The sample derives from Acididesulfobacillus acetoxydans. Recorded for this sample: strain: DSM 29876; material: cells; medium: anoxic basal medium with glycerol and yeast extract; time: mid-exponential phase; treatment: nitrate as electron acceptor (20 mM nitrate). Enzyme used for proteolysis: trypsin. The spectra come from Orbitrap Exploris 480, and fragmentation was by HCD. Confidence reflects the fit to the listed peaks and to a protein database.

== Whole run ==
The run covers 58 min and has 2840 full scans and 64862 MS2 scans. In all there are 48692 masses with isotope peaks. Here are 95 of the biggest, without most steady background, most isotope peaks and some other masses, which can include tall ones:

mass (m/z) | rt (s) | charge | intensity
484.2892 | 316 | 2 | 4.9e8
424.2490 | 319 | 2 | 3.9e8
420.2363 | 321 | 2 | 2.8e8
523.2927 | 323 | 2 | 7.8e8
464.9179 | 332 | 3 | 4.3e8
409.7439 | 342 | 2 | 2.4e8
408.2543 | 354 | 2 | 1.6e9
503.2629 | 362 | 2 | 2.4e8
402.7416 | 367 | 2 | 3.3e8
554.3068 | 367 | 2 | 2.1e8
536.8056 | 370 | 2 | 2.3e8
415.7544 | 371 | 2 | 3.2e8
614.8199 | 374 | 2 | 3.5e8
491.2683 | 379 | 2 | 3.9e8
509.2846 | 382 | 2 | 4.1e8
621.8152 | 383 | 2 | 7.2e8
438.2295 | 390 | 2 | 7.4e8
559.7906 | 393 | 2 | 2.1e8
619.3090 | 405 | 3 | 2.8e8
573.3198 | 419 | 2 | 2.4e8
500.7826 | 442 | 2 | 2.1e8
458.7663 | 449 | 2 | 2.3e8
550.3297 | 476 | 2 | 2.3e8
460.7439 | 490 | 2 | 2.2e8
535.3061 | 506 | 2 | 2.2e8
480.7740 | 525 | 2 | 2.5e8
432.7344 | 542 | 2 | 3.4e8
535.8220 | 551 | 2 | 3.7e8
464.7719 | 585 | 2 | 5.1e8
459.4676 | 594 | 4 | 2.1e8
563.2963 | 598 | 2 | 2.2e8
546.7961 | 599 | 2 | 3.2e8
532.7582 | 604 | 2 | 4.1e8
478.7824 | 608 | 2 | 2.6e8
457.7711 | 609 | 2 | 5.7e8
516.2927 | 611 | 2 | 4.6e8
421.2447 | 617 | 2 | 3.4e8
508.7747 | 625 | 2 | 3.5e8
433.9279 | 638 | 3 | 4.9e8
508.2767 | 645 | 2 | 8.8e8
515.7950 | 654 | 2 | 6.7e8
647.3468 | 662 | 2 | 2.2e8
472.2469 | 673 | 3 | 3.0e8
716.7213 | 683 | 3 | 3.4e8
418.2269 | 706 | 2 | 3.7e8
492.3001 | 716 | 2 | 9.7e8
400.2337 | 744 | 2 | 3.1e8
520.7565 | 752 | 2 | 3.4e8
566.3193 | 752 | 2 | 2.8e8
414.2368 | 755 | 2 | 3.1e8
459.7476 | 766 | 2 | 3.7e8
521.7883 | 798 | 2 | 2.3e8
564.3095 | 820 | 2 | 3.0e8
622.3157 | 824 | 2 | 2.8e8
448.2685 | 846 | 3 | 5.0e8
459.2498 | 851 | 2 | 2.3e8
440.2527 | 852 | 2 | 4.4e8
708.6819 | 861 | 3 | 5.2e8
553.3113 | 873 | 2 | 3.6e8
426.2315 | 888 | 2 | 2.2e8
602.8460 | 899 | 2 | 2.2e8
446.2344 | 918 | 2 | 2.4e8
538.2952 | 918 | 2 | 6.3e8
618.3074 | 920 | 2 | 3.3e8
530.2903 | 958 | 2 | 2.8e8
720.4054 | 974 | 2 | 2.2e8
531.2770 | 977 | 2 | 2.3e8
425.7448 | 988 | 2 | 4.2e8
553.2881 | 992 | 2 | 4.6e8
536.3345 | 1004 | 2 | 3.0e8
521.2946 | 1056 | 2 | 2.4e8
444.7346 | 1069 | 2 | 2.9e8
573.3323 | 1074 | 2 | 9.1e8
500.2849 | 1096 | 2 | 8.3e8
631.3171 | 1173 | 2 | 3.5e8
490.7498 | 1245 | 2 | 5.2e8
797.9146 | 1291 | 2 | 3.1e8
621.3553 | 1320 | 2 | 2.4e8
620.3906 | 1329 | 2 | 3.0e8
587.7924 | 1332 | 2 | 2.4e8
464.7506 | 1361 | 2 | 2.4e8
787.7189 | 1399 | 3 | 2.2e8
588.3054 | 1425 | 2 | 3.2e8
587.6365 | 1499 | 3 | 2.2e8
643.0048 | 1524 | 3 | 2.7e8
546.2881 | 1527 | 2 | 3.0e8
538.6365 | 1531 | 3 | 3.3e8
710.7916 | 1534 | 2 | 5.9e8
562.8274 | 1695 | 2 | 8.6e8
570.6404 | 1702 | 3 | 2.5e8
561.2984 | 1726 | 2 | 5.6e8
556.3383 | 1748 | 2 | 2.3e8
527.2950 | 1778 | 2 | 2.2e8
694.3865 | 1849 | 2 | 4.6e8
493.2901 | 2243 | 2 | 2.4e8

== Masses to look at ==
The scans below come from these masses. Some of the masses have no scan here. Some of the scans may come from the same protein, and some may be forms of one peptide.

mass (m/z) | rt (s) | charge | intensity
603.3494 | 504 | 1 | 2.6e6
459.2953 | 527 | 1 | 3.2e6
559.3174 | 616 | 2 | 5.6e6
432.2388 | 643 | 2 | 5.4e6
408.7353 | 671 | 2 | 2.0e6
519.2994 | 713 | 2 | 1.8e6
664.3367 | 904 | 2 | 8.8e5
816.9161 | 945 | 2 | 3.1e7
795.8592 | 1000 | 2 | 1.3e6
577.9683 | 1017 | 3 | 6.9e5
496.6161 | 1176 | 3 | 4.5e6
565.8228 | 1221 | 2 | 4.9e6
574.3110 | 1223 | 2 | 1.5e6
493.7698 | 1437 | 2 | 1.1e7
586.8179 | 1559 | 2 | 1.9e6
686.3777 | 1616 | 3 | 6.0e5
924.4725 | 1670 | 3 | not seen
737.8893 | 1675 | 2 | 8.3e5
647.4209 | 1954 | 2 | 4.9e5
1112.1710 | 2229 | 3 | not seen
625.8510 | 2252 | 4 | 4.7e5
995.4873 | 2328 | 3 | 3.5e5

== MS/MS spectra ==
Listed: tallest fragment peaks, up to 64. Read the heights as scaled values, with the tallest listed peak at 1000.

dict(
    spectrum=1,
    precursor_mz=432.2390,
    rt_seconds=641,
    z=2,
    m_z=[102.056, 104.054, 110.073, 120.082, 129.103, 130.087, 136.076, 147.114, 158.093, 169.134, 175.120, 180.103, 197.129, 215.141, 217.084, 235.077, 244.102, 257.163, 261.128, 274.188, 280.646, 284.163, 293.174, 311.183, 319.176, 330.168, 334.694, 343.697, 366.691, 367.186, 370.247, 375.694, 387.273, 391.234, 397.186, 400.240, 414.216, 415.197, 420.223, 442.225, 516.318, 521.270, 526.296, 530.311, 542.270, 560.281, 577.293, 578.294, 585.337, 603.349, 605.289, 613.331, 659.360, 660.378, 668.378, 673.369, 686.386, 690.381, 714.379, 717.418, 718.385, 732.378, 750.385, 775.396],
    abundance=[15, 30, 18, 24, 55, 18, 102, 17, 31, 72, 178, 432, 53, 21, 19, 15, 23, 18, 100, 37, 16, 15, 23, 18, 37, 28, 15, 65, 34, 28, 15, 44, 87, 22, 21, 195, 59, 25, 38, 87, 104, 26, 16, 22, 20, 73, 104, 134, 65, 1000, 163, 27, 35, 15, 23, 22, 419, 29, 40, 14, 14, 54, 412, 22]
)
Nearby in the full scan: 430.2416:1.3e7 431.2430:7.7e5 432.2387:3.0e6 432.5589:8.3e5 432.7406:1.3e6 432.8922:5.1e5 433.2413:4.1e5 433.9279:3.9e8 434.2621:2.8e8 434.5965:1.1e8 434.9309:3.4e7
Rank 1: IM[+15.9949]SELVR
How sure: firm
Competing matches: nothing close
From: Late competence development protein ComFB (DEACI_1335, A0A8S0W2U2)
Peaks accounted for: 603.349 y5+ | 686.386 y6-CH4SO+ | 750.385 y6+ | 400.240 parent-CH4SO++ | 175.120 y1+ | 516.318 y4+ | 261.128 b2+ | 387.273 y3+ | 343.697 y6-CH4SO++ | 585.337 y5-H2O+ | 732.378 y6-H2O+ | 197.129 b2-CH4SO+ | 375.694 y6++ | 274.188 y2+ | 366.691 y6-H2O++ | 158.093 y1-NH3+ | 104.054 immonium M | 367.186 y6-NH3++ | 330.168 int. SEL | 293.174 y5-H2O++ | 217.084 int. SE | 257.163 y2-NH3+ | 284.163 b3-CH4SO+ | 235.077 int. M[+15.9949]S | 370.247 y3-NH3+ | 102.056 immonium E
Probably mixed in: RPGMYIGTTGSR/3 at m/z 432.56, with 311.183 b3+ | 319.176 y3+ | 420.223 y4+ | 442.225 b4+ | 521.270 y5+ | 578.294 y6+ | 605.289 b5+ | 775.396 b7+

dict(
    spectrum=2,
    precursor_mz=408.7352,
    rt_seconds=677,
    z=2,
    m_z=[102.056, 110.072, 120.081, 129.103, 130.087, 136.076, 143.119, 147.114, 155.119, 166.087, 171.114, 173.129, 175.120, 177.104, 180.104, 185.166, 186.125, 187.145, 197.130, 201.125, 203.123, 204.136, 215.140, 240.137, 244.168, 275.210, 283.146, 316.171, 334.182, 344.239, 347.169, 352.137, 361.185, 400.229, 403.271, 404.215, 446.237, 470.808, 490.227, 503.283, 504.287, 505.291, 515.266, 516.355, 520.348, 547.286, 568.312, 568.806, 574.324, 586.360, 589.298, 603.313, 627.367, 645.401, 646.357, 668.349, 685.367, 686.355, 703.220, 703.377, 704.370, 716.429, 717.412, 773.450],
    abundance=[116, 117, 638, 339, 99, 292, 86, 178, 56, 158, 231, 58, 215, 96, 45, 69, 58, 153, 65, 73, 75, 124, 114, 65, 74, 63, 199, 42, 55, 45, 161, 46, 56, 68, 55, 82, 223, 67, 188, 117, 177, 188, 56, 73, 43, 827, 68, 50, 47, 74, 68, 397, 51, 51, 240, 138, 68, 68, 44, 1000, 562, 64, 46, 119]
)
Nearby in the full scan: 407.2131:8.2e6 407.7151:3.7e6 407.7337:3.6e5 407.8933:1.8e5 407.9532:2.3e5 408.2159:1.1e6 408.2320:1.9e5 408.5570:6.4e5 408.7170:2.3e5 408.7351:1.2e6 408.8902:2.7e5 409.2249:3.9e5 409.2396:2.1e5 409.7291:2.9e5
Rank 1: IGVTVGDR
How sure: firm
Competing matches: nothing close
From: Acetoacetate-CoA ligase/acetate-CoA ligase (DEACI_0118, A0A8S0WDS1)
Peaks accounted for: 703.377 y7+ | 547.286 y5+ | 646.357 y6+ | 171.114 b2+ | 446.237 y4+ | 175.120 y1+ | 347.169 y3+ | 143.119 a2+ | 685.367 y7-H2O+ | 686.355 y7-NH3+

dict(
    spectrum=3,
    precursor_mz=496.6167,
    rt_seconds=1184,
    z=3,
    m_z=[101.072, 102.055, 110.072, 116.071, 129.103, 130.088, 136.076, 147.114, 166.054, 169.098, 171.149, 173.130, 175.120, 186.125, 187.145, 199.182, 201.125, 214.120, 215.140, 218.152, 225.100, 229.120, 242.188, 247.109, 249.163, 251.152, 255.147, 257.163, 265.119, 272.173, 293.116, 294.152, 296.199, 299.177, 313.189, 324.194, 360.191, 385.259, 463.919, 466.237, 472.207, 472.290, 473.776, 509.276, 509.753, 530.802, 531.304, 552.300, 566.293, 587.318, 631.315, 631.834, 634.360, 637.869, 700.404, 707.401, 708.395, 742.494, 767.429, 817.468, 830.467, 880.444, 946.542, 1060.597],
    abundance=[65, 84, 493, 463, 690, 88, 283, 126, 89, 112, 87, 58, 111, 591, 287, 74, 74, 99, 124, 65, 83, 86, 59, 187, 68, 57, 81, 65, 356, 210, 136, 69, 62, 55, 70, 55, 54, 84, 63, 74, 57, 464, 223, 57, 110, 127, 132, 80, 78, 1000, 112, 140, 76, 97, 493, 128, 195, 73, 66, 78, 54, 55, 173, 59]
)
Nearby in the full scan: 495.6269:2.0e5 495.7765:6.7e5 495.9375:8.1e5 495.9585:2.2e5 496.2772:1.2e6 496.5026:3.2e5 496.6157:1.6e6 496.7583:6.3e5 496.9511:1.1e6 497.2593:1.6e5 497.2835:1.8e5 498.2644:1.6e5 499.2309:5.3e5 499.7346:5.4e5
Rank 1: NVTLNPSKLNLKM[+15.9949]
How sure: firm
Competing matches: nothing close
From: Iron-sulfur cluster carrier protein (DEACI_1800, A0A8S0XWN6)
Peaks accounted for: 186.125 a2+ | 473.776 y8++ | 946.542 y8+ | 531.304 y9++ isotope | 530.802 y9++ | 214.120 b2+ | 637.869 y11++ | 166.054 y1+ | 102.055 y1-CH4SO+ | 634.360 y5+ | 294.152 y2+ | 1060.597 y9+
Probably mixed in: EYIDSLPR/2 at m/z 496.76, with 175.120 y1+ | 272.173 y2+ | 293.116 b2+ | 385.259 y3+ | 472.290 y4+ | 587.318 y5+ | 700.404 y6+

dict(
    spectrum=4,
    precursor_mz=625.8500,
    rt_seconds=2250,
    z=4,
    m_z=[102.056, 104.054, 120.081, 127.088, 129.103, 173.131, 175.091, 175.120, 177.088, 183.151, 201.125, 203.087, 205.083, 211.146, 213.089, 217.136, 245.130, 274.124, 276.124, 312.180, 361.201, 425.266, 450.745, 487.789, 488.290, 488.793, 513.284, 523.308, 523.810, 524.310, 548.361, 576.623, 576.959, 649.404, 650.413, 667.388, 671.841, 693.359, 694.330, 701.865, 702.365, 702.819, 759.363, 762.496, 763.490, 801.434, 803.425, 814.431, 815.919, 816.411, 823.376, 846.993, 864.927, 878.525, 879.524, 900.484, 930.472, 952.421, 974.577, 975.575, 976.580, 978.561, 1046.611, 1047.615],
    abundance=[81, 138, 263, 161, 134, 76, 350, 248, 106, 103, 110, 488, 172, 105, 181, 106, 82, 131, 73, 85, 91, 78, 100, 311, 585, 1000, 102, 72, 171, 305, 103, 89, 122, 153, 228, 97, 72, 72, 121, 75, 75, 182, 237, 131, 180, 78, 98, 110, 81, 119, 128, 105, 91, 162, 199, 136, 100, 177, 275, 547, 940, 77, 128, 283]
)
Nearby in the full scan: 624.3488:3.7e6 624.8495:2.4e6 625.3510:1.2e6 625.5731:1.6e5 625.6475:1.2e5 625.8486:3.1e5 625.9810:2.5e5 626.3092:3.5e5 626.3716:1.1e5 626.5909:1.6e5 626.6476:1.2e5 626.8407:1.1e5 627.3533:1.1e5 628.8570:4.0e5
Rank 1: unassigned

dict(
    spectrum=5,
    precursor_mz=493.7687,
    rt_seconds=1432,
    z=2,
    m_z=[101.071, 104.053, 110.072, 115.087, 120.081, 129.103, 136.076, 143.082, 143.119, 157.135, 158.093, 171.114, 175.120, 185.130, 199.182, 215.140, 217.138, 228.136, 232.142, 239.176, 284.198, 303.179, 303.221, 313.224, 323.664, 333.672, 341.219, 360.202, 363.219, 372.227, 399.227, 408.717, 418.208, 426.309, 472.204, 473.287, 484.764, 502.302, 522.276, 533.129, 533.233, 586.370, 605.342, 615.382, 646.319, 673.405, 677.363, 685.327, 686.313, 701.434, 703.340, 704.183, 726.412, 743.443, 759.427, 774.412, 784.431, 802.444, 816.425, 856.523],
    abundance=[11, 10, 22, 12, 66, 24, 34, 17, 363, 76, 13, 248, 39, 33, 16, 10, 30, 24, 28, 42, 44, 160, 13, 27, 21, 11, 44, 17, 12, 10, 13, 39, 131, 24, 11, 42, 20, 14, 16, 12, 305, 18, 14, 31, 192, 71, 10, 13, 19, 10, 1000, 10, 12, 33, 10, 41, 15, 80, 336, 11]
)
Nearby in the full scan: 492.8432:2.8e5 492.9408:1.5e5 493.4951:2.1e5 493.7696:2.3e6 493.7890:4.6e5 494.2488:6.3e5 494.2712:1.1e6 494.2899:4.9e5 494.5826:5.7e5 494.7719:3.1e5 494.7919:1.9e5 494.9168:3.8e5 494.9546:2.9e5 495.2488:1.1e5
Rank 1: GLLGLDDAGR
How sure: firm
Competing matches: nothing close
From: 4Fe-4S ferredoxin-type iron-sulfur binding domain profile (DEACI_2822, A0A8S0W990)
Peaks accounted for: 703.340 y7+ | 143.119 a2+ | 816.425 y8+ | 533.233 y5+ | 171.114 b2+ | 646.319 y6+ | 303.179 y3+ | 418.208 y4+ | 284.198 b3+ | 341.219 b4+ | 175.120 y1+ | 408.717 y8++ | 232.142 y2+ | 313.224 a4+ | 323.664 y6++ | 484.764 parent-H2O++ | 686.313 y7-NH3+ | 685.327 y7-H2O+ | 399.227 int. LGLD | 158.093 y1-NH3+
Probably mixed in: ALESLLQGR/2 at m/z 493.79, with 185.130 b2+ | 360.202 y3+ | 473.287 y4+ | 586.370 y5+ | 673.405 y6+ | 802.444 y7+

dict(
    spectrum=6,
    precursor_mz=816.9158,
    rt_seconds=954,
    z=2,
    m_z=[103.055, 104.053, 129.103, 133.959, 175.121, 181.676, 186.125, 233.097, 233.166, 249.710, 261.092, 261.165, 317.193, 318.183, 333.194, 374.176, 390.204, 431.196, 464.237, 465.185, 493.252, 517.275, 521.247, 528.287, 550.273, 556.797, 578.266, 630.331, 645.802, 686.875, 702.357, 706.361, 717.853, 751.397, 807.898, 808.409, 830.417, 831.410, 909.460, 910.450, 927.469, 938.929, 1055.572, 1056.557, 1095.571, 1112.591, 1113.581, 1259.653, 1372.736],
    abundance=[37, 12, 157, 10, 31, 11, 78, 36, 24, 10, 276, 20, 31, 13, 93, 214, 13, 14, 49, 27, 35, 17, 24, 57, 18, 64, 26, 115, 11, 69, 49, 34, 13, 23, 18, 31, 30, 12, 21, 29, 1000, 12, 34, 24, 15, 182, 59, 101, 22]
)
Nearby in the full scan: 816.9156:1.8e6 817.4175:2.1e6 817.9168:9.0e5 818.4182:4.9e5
Rank 1: MEIFGKPQGQAEAAR
How sure: firm
Competing matches: nothing close
From: Iron-sulfur cluster carrier protein (DEACI_1800, A0A8S0XWN6)
Peaks accounted for: 927.469 y9+ | 261.092 b2+ | 374.176 b3+ | 1112.591 y11+ | 630.331 y12++ | 1259.653 y12+ | 333.194 int. FGK | 186.125 int. GK | 686.875 y13++ | 556.797 y11++ | 528.287 y10++ | 702.357 y7+ | 464.237 y9++ | 233.097 a2+ | 493.252 a4+ | 706.361 b6+ | 1055.572 y10+ | 175.121 y1+ | 317.193 y3+ | 808.409 parent-NH3++ | 830.417 y8+ | 910.450 y9-NH3+ | 578.266 b5+ | 521.247 b4+ | 751.397 y14++ | 1372.736 y13+ | 909.460 y9-H2O+ | 550.273 b10-NH3++ | 517.275 y5+ | 1095.571 y11-NH3+ | 390.204 int. EIF | 318.183 int. IFG | 104.053 immonium M

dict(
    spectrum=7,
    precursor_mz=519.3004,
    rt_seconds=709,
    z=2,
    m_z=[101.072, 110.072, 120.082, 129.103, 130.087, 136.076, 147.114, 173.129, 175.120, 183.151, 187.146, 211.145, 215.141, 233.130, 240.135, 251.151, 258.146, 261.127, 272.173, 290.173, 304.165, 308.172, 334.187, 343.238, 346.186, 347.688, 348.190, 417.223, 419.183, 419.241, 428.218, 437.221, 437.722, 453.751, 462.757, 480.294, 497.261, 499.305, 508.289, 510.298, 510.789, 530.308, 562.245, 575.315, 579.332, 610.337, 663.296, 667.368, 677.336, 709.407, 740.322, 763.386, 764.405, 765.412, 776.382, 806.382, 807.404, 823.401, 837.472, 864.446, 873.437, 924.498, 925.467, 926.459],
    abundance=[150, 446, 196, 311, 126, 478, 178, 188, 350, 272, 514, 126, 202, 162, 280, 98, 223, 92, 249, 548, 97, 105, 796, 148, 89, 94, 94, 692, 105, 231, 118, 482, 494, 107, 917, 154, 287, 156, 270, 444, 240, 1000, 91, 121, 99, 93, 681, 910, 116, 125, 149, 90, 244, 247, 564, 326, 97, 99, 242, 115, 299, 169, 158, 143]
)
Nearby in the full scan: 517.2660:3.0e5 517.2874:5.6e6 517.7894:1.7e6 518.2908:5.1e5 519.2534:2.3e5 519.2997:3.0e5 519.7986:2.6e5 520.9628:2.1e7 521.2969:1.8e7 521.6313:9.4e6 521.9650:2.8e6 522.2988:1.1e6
Rank 1: LSGLHLANGR
How sure: firm
Competing matches: nothing close
From: FAD dependent oxidoreductase (DEACI_1004, A0A8S0WWK6)
Peaks accounted for: 530.308 y5+ | 462.757 y9++ | 667.368 y6+ | 334.187 y6++ | 417.223 y4+ | 110.072 immonium H | 510.298 parent-H2O++ | 175.120 y1+ | 240.135 b3-H2O+ | 508.289 b5+ | 837.472 y8+ | 510.789 parent-NH3++ | 419.241 y8++ | 258.146 b3+ | 173.129 a2+ | 924.498 y9+ | 480.294 a5+ | 453.751 y9-H2O++ | 308.172 int. GLH | 251.151 int. LH | 346.186 y3+

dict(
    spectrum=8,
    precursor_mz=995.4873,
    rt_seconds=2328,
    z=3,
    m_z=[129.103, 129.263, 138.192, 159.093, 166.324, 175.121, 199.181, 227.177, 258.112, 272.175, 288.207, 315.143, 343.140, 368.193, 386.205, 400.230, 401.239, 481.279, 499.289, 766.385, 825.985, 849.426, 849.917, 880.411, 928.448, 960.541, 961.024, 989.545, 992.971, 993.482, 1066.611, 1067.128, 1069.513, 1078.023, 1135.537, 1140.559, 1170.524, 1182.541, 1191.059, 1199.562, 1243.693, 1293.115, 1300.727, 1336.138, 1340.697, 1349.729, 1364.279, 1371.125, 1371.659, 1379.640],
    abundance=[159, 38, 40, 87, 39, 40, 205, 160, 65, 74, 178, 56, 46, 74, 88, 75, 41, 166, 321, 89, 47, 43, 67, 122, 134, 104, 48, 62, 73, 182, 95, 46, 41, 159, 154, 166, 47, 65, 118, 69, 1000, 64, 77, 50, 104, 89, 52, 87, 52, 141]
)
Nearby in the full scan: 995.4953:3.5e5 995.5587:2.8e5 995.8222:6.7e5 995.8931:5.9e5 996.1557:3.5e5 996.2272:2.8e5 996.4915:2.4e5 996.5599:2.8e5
Rank 1: IISSWQDGLEGTGWNSLFLNNHDQPR
How sure: firm
Competing matches: nothing close
From: Glycoside hydrolase superfamily (DEACI_1039, A0A8S0XAT9)
Peaks accounted for: 199.181 a2+ | 993.482 y8+ | 1140.559 y9+ | 227.177 b2+ | 1078.023 y19++ | 1135.537 y20++ | 1379.640 y24++ | 928.448 y16++ | 880.411 y7+ | 1191.059 y21-NH3++ | 1340.697 y11+ | 1371.125 y24-NH3++ | 159.093 immonium W | 400.230 y3+ | 272.175 y2+ | 992.971 y17++ | 1199.562 y21++ | 1293.115 b23++ | 1336.138 y23++ | 849.426 y14++ | 401.239 b4+ | 1069.513 y19-NH3++ | 175.121 y1+

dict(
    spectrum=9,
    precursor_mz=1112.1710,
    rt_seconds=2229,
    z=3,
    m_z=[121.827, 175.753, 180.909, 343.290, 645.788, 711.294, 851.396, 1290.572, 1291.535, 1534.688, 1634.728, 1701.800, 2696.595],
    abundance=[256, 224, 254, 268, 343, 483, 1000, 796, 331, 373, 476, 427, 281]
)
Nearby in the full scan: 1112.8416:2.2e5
Rank 1: AGESAYHQEFWDLVPGVSAPGSEEEMDQIR
How sure: tentative
Competing matches: nothing close
From: PF14315 domain protein (DEACI_1704, A0A8S0X6K4), if the peptide is right
Peaks accounted for: 851.396 y16++ | 1290.572 y11+ | 711.294 b12++ | 1701.800 y16+ | 1534.688 b13+ | 645.788 y11++

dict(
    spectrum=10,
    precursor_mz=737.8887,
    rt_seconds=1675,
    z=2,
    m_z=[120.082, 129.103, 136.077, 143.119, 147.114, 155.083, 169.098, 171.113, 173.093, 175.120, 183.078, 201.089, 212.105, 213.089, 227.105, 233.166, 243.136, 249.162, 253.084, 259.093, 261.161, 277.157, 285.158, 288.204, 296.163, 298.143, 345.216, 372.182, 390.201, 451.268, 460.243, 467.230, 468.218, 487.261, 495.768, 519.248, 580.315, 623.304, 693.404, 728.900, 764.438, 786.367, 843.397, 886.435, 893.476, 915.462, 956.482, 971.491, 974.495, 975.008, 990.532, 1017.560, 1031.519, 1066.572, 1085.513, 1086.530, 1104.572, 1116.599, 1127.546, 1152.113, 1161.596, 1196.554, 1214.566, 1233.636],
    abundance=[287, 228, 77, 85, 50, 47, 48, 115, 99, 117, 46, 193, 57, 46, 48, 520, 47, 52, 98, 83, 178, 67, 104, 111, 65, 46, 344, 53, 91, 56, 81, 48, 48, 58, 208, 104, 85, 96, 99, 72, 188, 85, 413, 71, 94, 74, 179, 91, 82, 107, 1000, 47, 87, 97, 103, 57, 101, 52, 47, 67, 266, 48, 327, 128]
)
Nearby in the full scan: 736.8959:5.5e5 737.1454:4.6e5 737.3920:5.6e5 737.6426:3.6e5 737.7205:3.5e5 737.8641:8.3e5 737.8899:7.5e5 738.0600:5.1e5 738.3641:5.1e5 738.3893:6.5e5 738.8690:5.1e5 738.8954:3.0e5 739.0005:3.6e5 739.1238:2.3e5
Rank 1: EALGNPEALELYR
How sure: firm
Competing matches: nothing close
From: Acetoacetate-CoA ligase/acetate-CoA ligase (DEACI_0118, A0A8S0WDS1)
Peaks accounted for: 990.532 y8+ | 1161.596 y10+ | 495.768 y8++ | 201.089 b2+ | 764.438 y6+ | 175.120 y1+ | 285.158 int. LGN | 1104.572 y9+ | 173.093 a2+ | 693.404 y5+ | 893.476 y7+ | 580.315 y4+ | 136.077 immonium Y | 296.163 b3-H2O+ | 487.261 y8-NH3++ | 451.268 y3+ | 467.230 b5-H2O+ | 468.218 b5-NH3+ | 183.078 b2-H2O+ | 298.143 int. PEA

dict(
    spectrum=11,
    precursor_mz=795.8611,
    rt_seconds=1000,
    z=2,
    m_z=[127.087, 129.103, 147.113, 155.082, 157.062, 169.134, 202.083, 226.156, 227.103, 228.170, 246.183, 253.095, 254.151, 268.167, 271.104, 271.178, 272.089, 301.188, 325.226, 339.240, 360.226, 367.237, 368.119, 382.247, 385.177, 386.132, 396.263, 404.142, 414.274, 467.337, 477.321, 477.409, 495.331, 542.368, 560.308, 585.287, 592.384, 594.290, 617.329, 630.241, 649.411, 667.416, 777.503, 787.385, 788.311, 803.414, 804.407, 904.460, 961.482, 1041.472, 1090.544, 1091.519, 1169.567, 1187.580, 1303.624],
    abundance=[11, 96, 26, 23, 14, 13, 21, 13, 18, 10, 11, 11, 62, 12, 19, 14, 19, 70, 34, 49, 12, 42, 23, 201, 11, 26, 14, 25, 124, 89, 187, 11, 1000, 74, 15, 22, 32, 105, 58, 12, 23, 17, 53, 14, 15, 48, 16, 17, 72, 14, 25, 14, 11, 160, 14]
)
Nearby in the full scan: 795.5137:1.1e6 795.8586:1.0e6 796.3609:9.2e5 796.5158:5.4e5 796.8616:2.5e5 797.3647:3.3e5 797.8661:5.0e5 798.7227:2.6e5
Rank 1: GGSSDPEGTWGAENVK
How sure: firm
Competing matches: nothing close
From: Acetoacetate-CoA ligase/acetate-CoA ligase (DEACI_0118, A0A8S0WDS1)
Peaks accounted for: 1187.580 y11+ | 594.290 y11++ | 129.103 y1-H2O+ | 961.482 y9+ | 617.329 y6+ | 803.414 y7+ | 147.113 y1+ | 386.132 b5-H2O+ | 404.142 b5+ | 585.287 y11-H2O++ | 202.083 b3+ | 271.104 b4-H2O+ | 904.460 y8+ | 788.311 b9+ | 560.308 y5+ | 360.226 y3+ | 630.241 b7+ | 246.183 y2+ | 385.177 int. PEGT | 1169.567 y11-H2O+

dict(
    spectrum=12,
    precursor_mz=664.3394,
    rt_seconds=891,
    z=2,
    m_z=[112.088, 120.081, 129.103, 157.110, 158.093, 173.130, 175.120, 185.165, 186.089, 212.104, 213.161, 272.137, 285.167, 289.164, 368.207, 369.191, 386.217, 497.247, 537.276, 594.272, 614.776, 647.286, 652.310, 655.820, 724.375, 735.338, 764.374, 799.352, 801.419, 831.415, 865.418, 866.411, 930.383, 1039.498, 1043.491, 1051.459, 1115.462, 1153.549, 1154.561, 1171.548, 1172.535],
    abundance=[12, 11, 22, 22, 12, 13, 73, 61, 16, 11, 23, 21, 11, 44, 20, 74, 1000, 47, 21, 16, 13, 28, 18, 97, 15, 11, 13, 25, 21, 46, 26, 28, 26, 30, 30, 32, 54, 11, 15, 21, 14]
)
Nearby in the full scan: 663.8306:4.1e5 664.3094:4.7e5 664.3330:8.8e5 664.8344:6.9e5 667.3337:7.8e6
Rank 1: RQPDLNWENR
How sure: good
Competing matches: nothing close
From: Glycoside hydrolase superfamily (DEACI_1039, A0A8S0XAT9)
Peaks accounted for: 655.820 parent-NH3++ | 175.120 y1+ | 497.247 b4+ | 831.415 y6+ | 289.164 y2+ | 1043.491 y8+ | 1039.498 b8+ | 157.110 y1-H2O+ | 1171.548 y9+ | 272.137 y2-NH3+ | 724.375 b6+ | 1154.561 b9+ isotope | 112.088 immonium R-NH3 | 158.093 y1-NH3+ | 285.167 b2+ | 1153.549 b9+

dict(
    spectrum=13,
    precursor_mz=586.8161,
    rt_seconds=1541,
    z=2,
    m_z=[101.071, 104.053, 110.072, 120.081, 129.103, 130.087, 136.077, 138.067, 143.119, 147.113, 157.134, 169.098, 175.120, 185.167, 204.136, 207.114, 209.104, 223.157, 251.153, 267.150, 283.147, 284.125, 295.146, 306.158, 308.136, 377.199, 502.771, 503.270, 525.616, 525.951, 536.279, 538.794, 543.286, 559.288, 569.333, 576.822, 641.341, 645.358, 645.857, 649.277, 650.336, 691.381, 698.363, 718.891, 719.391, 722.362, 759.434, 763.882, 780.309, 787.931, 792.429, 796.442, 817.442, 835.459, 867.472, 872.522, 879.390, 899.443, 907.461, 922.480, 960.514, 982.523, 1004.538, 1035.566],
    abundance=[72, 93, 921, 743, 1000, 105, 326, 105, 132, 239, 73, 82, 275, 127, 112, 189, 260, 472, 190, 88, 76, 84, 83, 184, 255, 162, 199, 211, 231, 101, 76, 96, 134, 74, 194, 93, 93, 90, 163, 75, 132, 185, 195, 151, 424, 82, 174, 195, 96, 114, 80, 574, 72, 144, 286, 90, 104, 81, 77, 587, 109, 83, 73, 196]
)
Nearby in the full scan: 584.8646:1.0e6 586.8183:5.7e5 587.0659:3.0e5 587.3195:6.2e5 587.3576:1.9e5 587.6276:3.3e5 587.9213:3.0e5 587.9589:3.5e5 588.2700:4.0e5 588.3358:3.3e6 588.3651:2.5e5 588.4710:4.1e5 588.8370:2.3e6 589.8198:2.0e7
Rank 1: HISLWPYTR
How sure: firm
Competing matches: nothing close
From: PF14315 domain protein (DEACI_1704, A0A8S0X6K4)
Peaks accounted for: 110.072 immonium H | 922.480 y7+ | 223.157 a2+ | 136.077 immonium Y | 175.120 y1+ | 1035.566 y8+ | 251.153 b2+ | 835.459 y6+ | 722.362 y5+ | 536.279 y4+ | 817.442 y6-H2O+

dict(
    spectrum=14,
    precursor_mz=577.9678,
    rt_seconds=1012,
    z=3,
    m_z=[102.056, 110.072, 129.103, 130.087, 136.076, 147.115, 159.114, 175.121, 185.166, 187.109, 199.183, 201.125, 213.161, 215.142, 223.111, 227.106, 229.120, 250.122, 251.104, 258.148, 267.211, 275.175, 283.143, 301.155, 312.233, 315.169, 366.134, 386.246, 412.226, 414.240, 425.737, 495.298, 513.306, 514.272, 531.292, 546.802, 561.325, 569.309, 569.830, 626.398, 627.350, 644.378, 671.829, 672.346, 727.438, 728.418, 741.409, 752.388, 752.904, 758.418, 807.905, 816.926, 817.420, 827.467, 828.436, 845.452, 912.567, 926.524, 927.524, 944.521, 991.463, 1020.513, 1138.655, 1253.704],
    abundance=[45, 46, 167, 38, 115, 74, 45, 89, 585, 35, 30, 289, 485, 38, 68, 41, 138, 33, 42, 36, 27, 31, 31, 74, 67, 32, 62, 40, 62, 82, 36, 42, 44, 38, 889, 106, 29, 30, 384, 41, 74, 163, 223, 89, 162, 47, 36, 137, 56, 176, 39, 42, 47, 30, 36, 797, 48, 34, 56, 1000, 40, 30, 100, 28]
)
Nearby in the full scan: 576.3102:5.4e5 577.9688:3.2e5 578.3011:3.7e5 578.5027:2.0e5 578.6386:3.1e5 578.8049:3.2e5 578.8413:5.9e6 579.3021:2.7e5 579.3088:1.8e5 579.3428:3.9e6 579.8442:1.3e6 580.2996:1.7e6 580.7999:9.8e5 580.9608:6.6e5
Rank 1: VESYDPEGKPLLEQK
How sure: firm
Competing matches: nothing close
From: Acetoacetate-CoA ligase/acetate-CoA ligase (DEACI_0118, A0A8S0WDS1)
Peaks accounted for: 569.830 y10++ | 201.125 a2+ | 129.103 y1-H2O+ | 727.438 y6+ | 229.120 b2+ | 752.388 y13++ | 136.076 immonium Y | 1138.655 y10+ | 627.350 y11++ | 147.115 y1+ | 366.134 int. SYD | 412.226 int. PEGK | 912.567 y8+ | 817.420 y14++ isotope | 102.056 immonium E | 816.926 y14++ | 807.905 y14-H2O++ | 130.087 y1-NH3+ | 258.148 y2-NH3+ | 315.169 int. EGK | 275.175 y2+ | 561.325 y10-NH3++ | 1253.704 y11+
Probably mixed in: VIVSNIPGTTR/2 at m/z 578.84, with 175.121 y1+ | 213.161 b2+ | 312.233 b3+ | 513.306 b5+ | 531.292 y5+ | 644.378 y6+ | 758.418 y7+ | 845.452 y8+ | 944.521 y9+

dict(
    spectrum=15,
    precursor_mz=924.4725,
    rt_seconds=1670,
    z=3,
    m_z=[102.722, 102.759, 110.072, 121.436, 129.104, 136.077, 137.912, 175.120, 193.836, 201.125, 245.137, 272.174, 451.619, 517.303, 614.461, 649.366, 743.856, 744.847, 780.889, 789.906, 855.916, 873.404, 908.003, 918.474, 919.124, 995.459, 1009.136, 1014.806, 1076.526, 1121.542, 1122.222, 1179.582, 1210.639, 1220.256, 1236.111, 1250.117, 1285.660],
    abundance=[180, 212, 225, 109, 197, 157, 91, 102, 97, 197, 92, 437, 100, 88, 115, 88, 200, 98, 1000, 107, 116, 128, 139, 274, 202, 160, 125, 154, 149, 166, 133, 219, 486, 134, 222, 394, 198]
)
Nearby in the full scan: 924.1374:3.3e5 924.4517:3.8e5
Rank 1: not identified

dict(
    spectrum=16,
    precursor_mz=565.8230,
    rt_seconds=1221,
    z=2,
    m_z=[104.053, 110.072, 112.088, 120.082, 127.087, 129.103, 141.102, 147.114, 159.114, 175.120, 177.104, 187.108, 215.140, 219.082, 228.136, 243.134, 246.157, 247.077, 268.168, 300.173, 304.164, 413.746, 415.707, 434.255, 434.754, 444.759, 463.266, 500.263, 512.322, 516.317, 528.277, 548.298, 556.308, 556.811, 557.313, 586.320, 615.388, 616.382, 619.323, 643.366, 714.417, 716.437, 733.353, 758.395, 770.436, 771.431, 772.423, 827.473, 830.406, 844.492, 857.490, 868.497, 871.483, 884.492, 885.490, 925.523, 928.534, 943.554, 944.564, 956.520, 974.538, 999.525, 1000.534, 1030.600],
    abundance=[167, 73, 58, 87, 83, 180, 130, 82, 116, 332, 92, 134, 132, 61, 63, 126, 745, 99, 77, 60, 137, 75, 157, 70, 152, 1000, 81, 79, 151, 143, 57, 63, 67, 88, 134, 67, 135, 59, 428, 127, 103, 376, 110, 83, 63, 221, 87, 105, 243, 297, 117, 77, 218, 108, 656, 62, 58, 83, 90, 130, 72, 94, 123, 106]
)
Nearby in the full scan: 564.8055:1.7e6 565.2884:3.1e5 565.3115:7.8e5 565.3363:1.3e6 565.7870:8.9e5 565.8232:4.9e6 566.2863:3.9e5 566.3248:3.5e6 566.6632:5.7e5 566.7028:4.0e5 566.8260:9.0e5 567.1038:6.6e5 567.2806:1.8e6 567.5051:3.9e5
Rank 1: LELRPFEAR
How sure: good
Competing matches: nothing close
From: Glycoside hydrolase superfamily (DEACI_1039, A0A8S0XAT9)
Peaks accounted for: 444.759 y7++ | 246.157 y2+ | 885.490 b7+ | 619.323 y5+ | 175.120 y1+ | 871.483 y7-NH3+ | 512.322 b4+ | 557.313 parent-NH3++ | 215.140 a2+ | 956.520 b8+ | 243.134 b2+ | 1000.534 y8-NH3+ | 857.490 a7+ | 556.811 parent-H2O++ | 120.082 immonium F | 758.395 y6-NH3+ | 928.534 a8+ | 112.088 immonium R-NH3
Probably mixed in: VSVQTVEVIR/2 at m/z 565.33, with 187.108 b2+ | 516.317 y4+ | 615.388 y5+ | 716.437 y6+ | 844.492 y7+ | 1030.600 y9+

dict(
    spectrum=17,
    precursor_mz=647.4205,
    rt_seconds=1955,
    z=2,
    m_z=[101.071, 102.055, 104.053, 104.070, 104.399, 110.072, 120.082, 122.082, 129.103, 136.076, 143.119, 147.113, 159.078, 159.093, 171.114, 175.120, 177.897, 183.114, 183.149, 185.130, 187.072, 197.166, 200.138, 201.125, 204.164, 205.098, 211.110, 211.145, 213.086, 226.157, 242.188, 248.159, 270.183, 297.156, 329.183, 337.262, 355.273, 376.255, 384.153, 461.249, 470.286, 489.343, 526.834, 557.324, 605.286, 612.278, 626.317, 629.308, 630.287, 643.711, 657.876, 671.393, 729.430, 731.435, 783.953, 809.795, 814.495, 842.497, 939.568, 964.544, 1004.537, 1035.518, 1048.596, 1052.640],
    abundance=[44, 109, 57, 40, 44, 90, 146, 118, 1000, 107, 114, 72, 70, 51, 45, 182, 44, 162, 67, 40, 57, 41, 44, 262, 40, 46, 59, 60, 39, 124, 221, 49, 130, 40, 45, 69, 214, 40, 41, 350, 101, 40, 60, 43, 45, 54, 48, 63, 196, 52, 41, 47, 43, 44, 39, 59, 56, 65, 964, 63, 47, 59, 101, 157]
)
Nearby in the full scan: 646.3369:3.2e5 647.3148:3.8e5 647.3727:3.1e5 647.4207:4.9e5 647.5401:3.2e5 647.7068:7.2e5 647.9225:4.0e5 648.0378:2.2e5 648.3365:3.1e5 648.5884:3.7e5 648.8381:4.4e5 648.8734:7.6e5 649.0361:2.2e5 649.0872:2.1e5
Rank 1: LKIPLEALAGIR
How sure: good
Competing matches: nothing close
From: FAD dependent oxidoreductase (DEACI_1004, A0A8S0WWK6)
Peaks accounted for: 939.568 y9+ | 242.188 b2+ | 355.273 b3+ | 175.120 y1+ | 1052.640 y10+ | 102.055 immonium E | 470.286 y9++ | 337.262 b3-H2O+ | 526.834 y10++ | 729.430 y7+

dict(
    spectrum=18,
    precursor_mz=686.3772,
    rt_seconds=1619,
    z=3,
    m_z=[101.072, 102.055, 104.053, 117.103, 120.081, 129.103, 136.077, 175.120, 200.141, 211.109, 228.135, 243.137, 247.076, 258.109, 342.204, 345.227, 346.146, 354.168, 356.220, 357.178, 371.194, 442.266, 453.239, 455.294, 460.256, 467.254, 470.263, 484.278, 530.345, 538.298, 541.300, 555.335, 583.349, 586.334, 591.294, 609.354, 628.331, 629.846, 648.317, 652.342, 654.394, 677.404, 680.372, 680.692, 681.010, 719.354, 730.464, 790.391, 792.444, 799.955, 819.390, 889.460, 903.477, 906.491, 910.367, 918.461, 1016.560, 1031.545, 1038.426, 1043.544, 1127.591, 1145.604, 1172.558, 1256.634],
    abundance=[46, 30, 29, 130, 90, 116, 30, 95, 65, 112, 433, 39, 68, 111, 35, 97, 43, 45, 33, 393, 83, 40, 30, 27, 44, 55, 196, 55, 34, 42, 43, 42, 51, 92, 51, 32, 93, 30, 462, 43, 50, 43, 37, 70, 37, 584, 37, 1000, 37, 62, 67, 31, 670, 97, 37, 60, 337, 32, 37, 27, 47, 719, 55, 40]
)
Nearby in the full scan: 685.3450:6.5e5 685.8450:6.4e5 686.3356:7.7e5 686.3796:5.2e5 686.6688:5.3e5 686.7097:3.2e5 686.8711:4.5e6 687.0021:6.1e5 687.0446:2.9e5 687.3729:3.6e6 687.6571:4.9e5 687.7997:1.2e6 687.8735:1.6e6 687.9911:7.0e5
Rank 1: MDVINLISKDQTLPDAKR
How sure: good
Competing matches: nothing close
From: Glycoside hydrolase superfamily (DEACI_1039, A0A8S0XAT9)
Peaks accounted for: 175.120 y1+ | 586.334 y5+ | 247.076 b2+ | 799.955 y14++ | 101.072 immonium Q | 346.146 b3+ | 680.372 parent-H2O+++ | 629.846 y11++ | 104.053 immonium M | 1043.544 y9+
Probably mixed in: VQELLAAGMDVAR/2 at m/z 686.87, with 228.135 b2+ | 345.227 y3+ | 357.178 b3+ | 460.256 y4+ | 470.263 b4+ | 583.349 b5+ | 591.294 y5+ | 648.317 y6+ | 719.354 y7+ | 790.391 y8+ | 903.477 y9+ | 1016.560 y10+ | 1145.604 y11+

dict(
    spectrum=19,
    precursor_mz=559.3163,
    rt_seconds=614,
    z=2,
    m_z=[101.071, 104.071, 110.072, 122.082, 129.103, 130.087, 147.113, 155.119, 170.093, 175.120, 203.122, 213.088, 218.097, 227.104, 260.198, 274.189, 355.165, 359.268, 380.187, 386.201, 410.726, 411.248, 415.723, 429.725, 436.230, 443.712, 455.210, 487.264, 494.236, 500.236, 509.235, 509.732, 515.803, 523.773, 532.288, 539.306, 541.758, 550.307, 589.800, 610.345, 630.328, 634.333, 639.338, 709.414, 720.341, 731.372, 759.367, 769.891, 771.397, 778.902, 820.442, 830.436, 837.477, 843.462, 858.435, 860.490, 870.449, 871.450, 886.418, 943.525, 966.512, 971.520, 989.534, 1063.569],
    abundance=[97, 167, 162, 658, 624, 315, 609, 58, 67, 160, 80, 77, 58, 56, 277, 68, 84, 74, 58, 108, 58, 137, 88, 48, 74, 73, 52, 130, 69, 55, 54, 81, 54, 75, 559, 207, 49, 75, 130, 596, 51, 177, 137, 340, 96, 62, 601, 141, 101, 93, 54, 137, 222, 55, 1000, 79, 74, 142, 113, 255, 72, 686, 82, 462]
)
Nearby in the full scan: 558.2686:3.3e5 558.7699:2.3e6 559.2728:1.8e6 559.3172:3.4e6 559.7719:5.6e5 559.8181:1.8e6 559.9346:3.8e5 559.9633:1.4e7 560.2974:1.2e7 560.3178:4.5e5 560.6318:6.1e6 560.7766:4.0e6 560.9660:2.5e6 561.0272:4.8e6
Rank 1: SGLSREEVLK
How sure: firm
Competing matches: nothing close
From: Glycoside hydrolase superfamily (DEACI_1039, A0A8S0XAT9)
Peaks accounted for: 858.435 b8+ | 971.520 b9+ | 129.103 y1-H2O+ | 147.113 y1+ | 759.367 b7+ | 130.087 y1-NH3+ | 260.198 y2+ | 943.525 a9+ | 830.436 a8+ | 860.490 y7+ | 550.307 parent-H2O++ | 359.268 y3+ | 731.372 a7+ | 380.187 b7++ | 843.462 y7-NH3+ | 515.803 y9++ | 630.328 b6+ | 429.725 b8++
Probably mixed in: VMDHFTNPR/2 at m/z 558.77, with 175.120 y1+ | 487.264 y4+ | 634.333 y5+ | 771.397 y6+ | 886.418 y7+

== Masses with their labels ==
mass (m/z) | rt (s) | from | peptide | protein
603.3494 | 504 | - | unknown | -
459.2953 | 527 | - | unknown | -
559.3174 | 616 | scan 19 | SGLSREEVLK | Glycoside hydrolase superfamily (A0A8S0XAT9)
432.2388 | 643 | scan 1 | IM[+15.9949]SELVR | Late competence development protein ComFB (A0A8S0W2U2)
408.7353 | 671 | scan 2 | IGVTVGDR | Acetoacetate-CoA ligase/acetate-CoA ligase (A0A8S0WDS1)
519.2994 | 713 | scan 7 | LSGLHLANGR | FAD dependent oxidoreductase (A0A8S0WWK6)
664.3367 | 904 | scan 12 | RQPDLNWENR | Glycoside hydrolase superfamily (A0A8S0XAT9)
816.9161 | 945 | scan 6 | MEIFGKPQGQAEAAR | Iron-sulfur cluster carrier protein (A0A8S0XWN6)
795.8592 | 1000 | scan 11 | GGSSDPEGTWGAENVK | Acetoacetate-CoA ligase/acetate-CoA ligase (A0A8S0WDS1)
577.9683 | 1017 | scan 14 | VESYDPEGKPLLEQK | Acetoacetate-CoA ligase/acetate-CoA ligase (A0A8S0WDS1)
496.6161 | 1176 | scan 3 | NVTLNPSKLNLKM[+15.9949] | Iron-sulfur cluster carrier protein (A0A8S0XWN6)
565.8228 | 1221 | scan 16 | LELRPFEAR | Glycoside hydrolase superfamily (A0A8S0XAT9)
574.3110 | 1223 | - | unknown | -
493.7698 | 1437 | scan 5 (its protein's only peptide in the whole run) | GLLGLDDAGR | 4Fe-4S ferredoxin-type iron-sulfur binding domain profile (A0A8S0W990) (rests on one peptide)
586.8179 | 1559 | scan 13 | HISLWPYTR | PF14315 domain protein (A0A8S0X6K4)
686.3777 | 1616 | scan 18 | MDVINLISKDQTLPDAKR | Glycoside hydrolase superfamily (A0A8S0XAT9)
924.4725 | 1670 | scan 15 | unknown | -
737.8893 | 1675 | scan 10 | EALGNPEALELYR | Acetoacetate-CoA ligase/acetate-CoA ligase (A0A8S0WDS1)
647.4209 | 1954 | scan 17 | LKIPLEALAGIR | FAD dependent oxidoreductase (A0A8S0WWK6)
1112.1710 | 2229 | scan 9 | AGESAYHQEFWDLVPGVSAPGSEEEMDQIR (uncertain) | PF14315 domain protein (A0A8S0X6K4), if the peptide is right
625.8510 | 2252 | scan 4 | unknown | -
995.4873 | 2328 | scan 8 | IISSWQDGLEGTGWNSLFLNNHDQPR | Glycoside hydrolase superfamily (A0A8S0XAT9)

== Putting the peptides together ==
- Scans 2, 10, 11 and 14: 4 peptides of Acetoacetate-CoA ligase/acetate-CoA ligase (DEACI_0118, A0A8S0WDS1). These scans cover residues 134-141, 273-288, 532-546 and 715-727 of its 735 residues.
- Scans 3 and 6: 2 peptides of Iron-sulfur cluster carrier protein (DEACI_1800, A0A8S0XWN6). These scans cover residues 216-230 and 276-288 of its 288 residues.
- Scans 7 and 17: 2 peptides of FAD dependent oxidoreductase (DEACI_1004, A0A8S0WWK6). These scans cover residues 27-38 and 232-241 of its 533 residues.
- Scans 8, 12, 16, 18 and 19: 5 peptides of Glycoside hydrolase superfamily (DEACI_1039, A0A8S0XAT9). These scans cover residues 169-178, 201-218, 311-336, 402-411 and 575-583 of its 591 residues.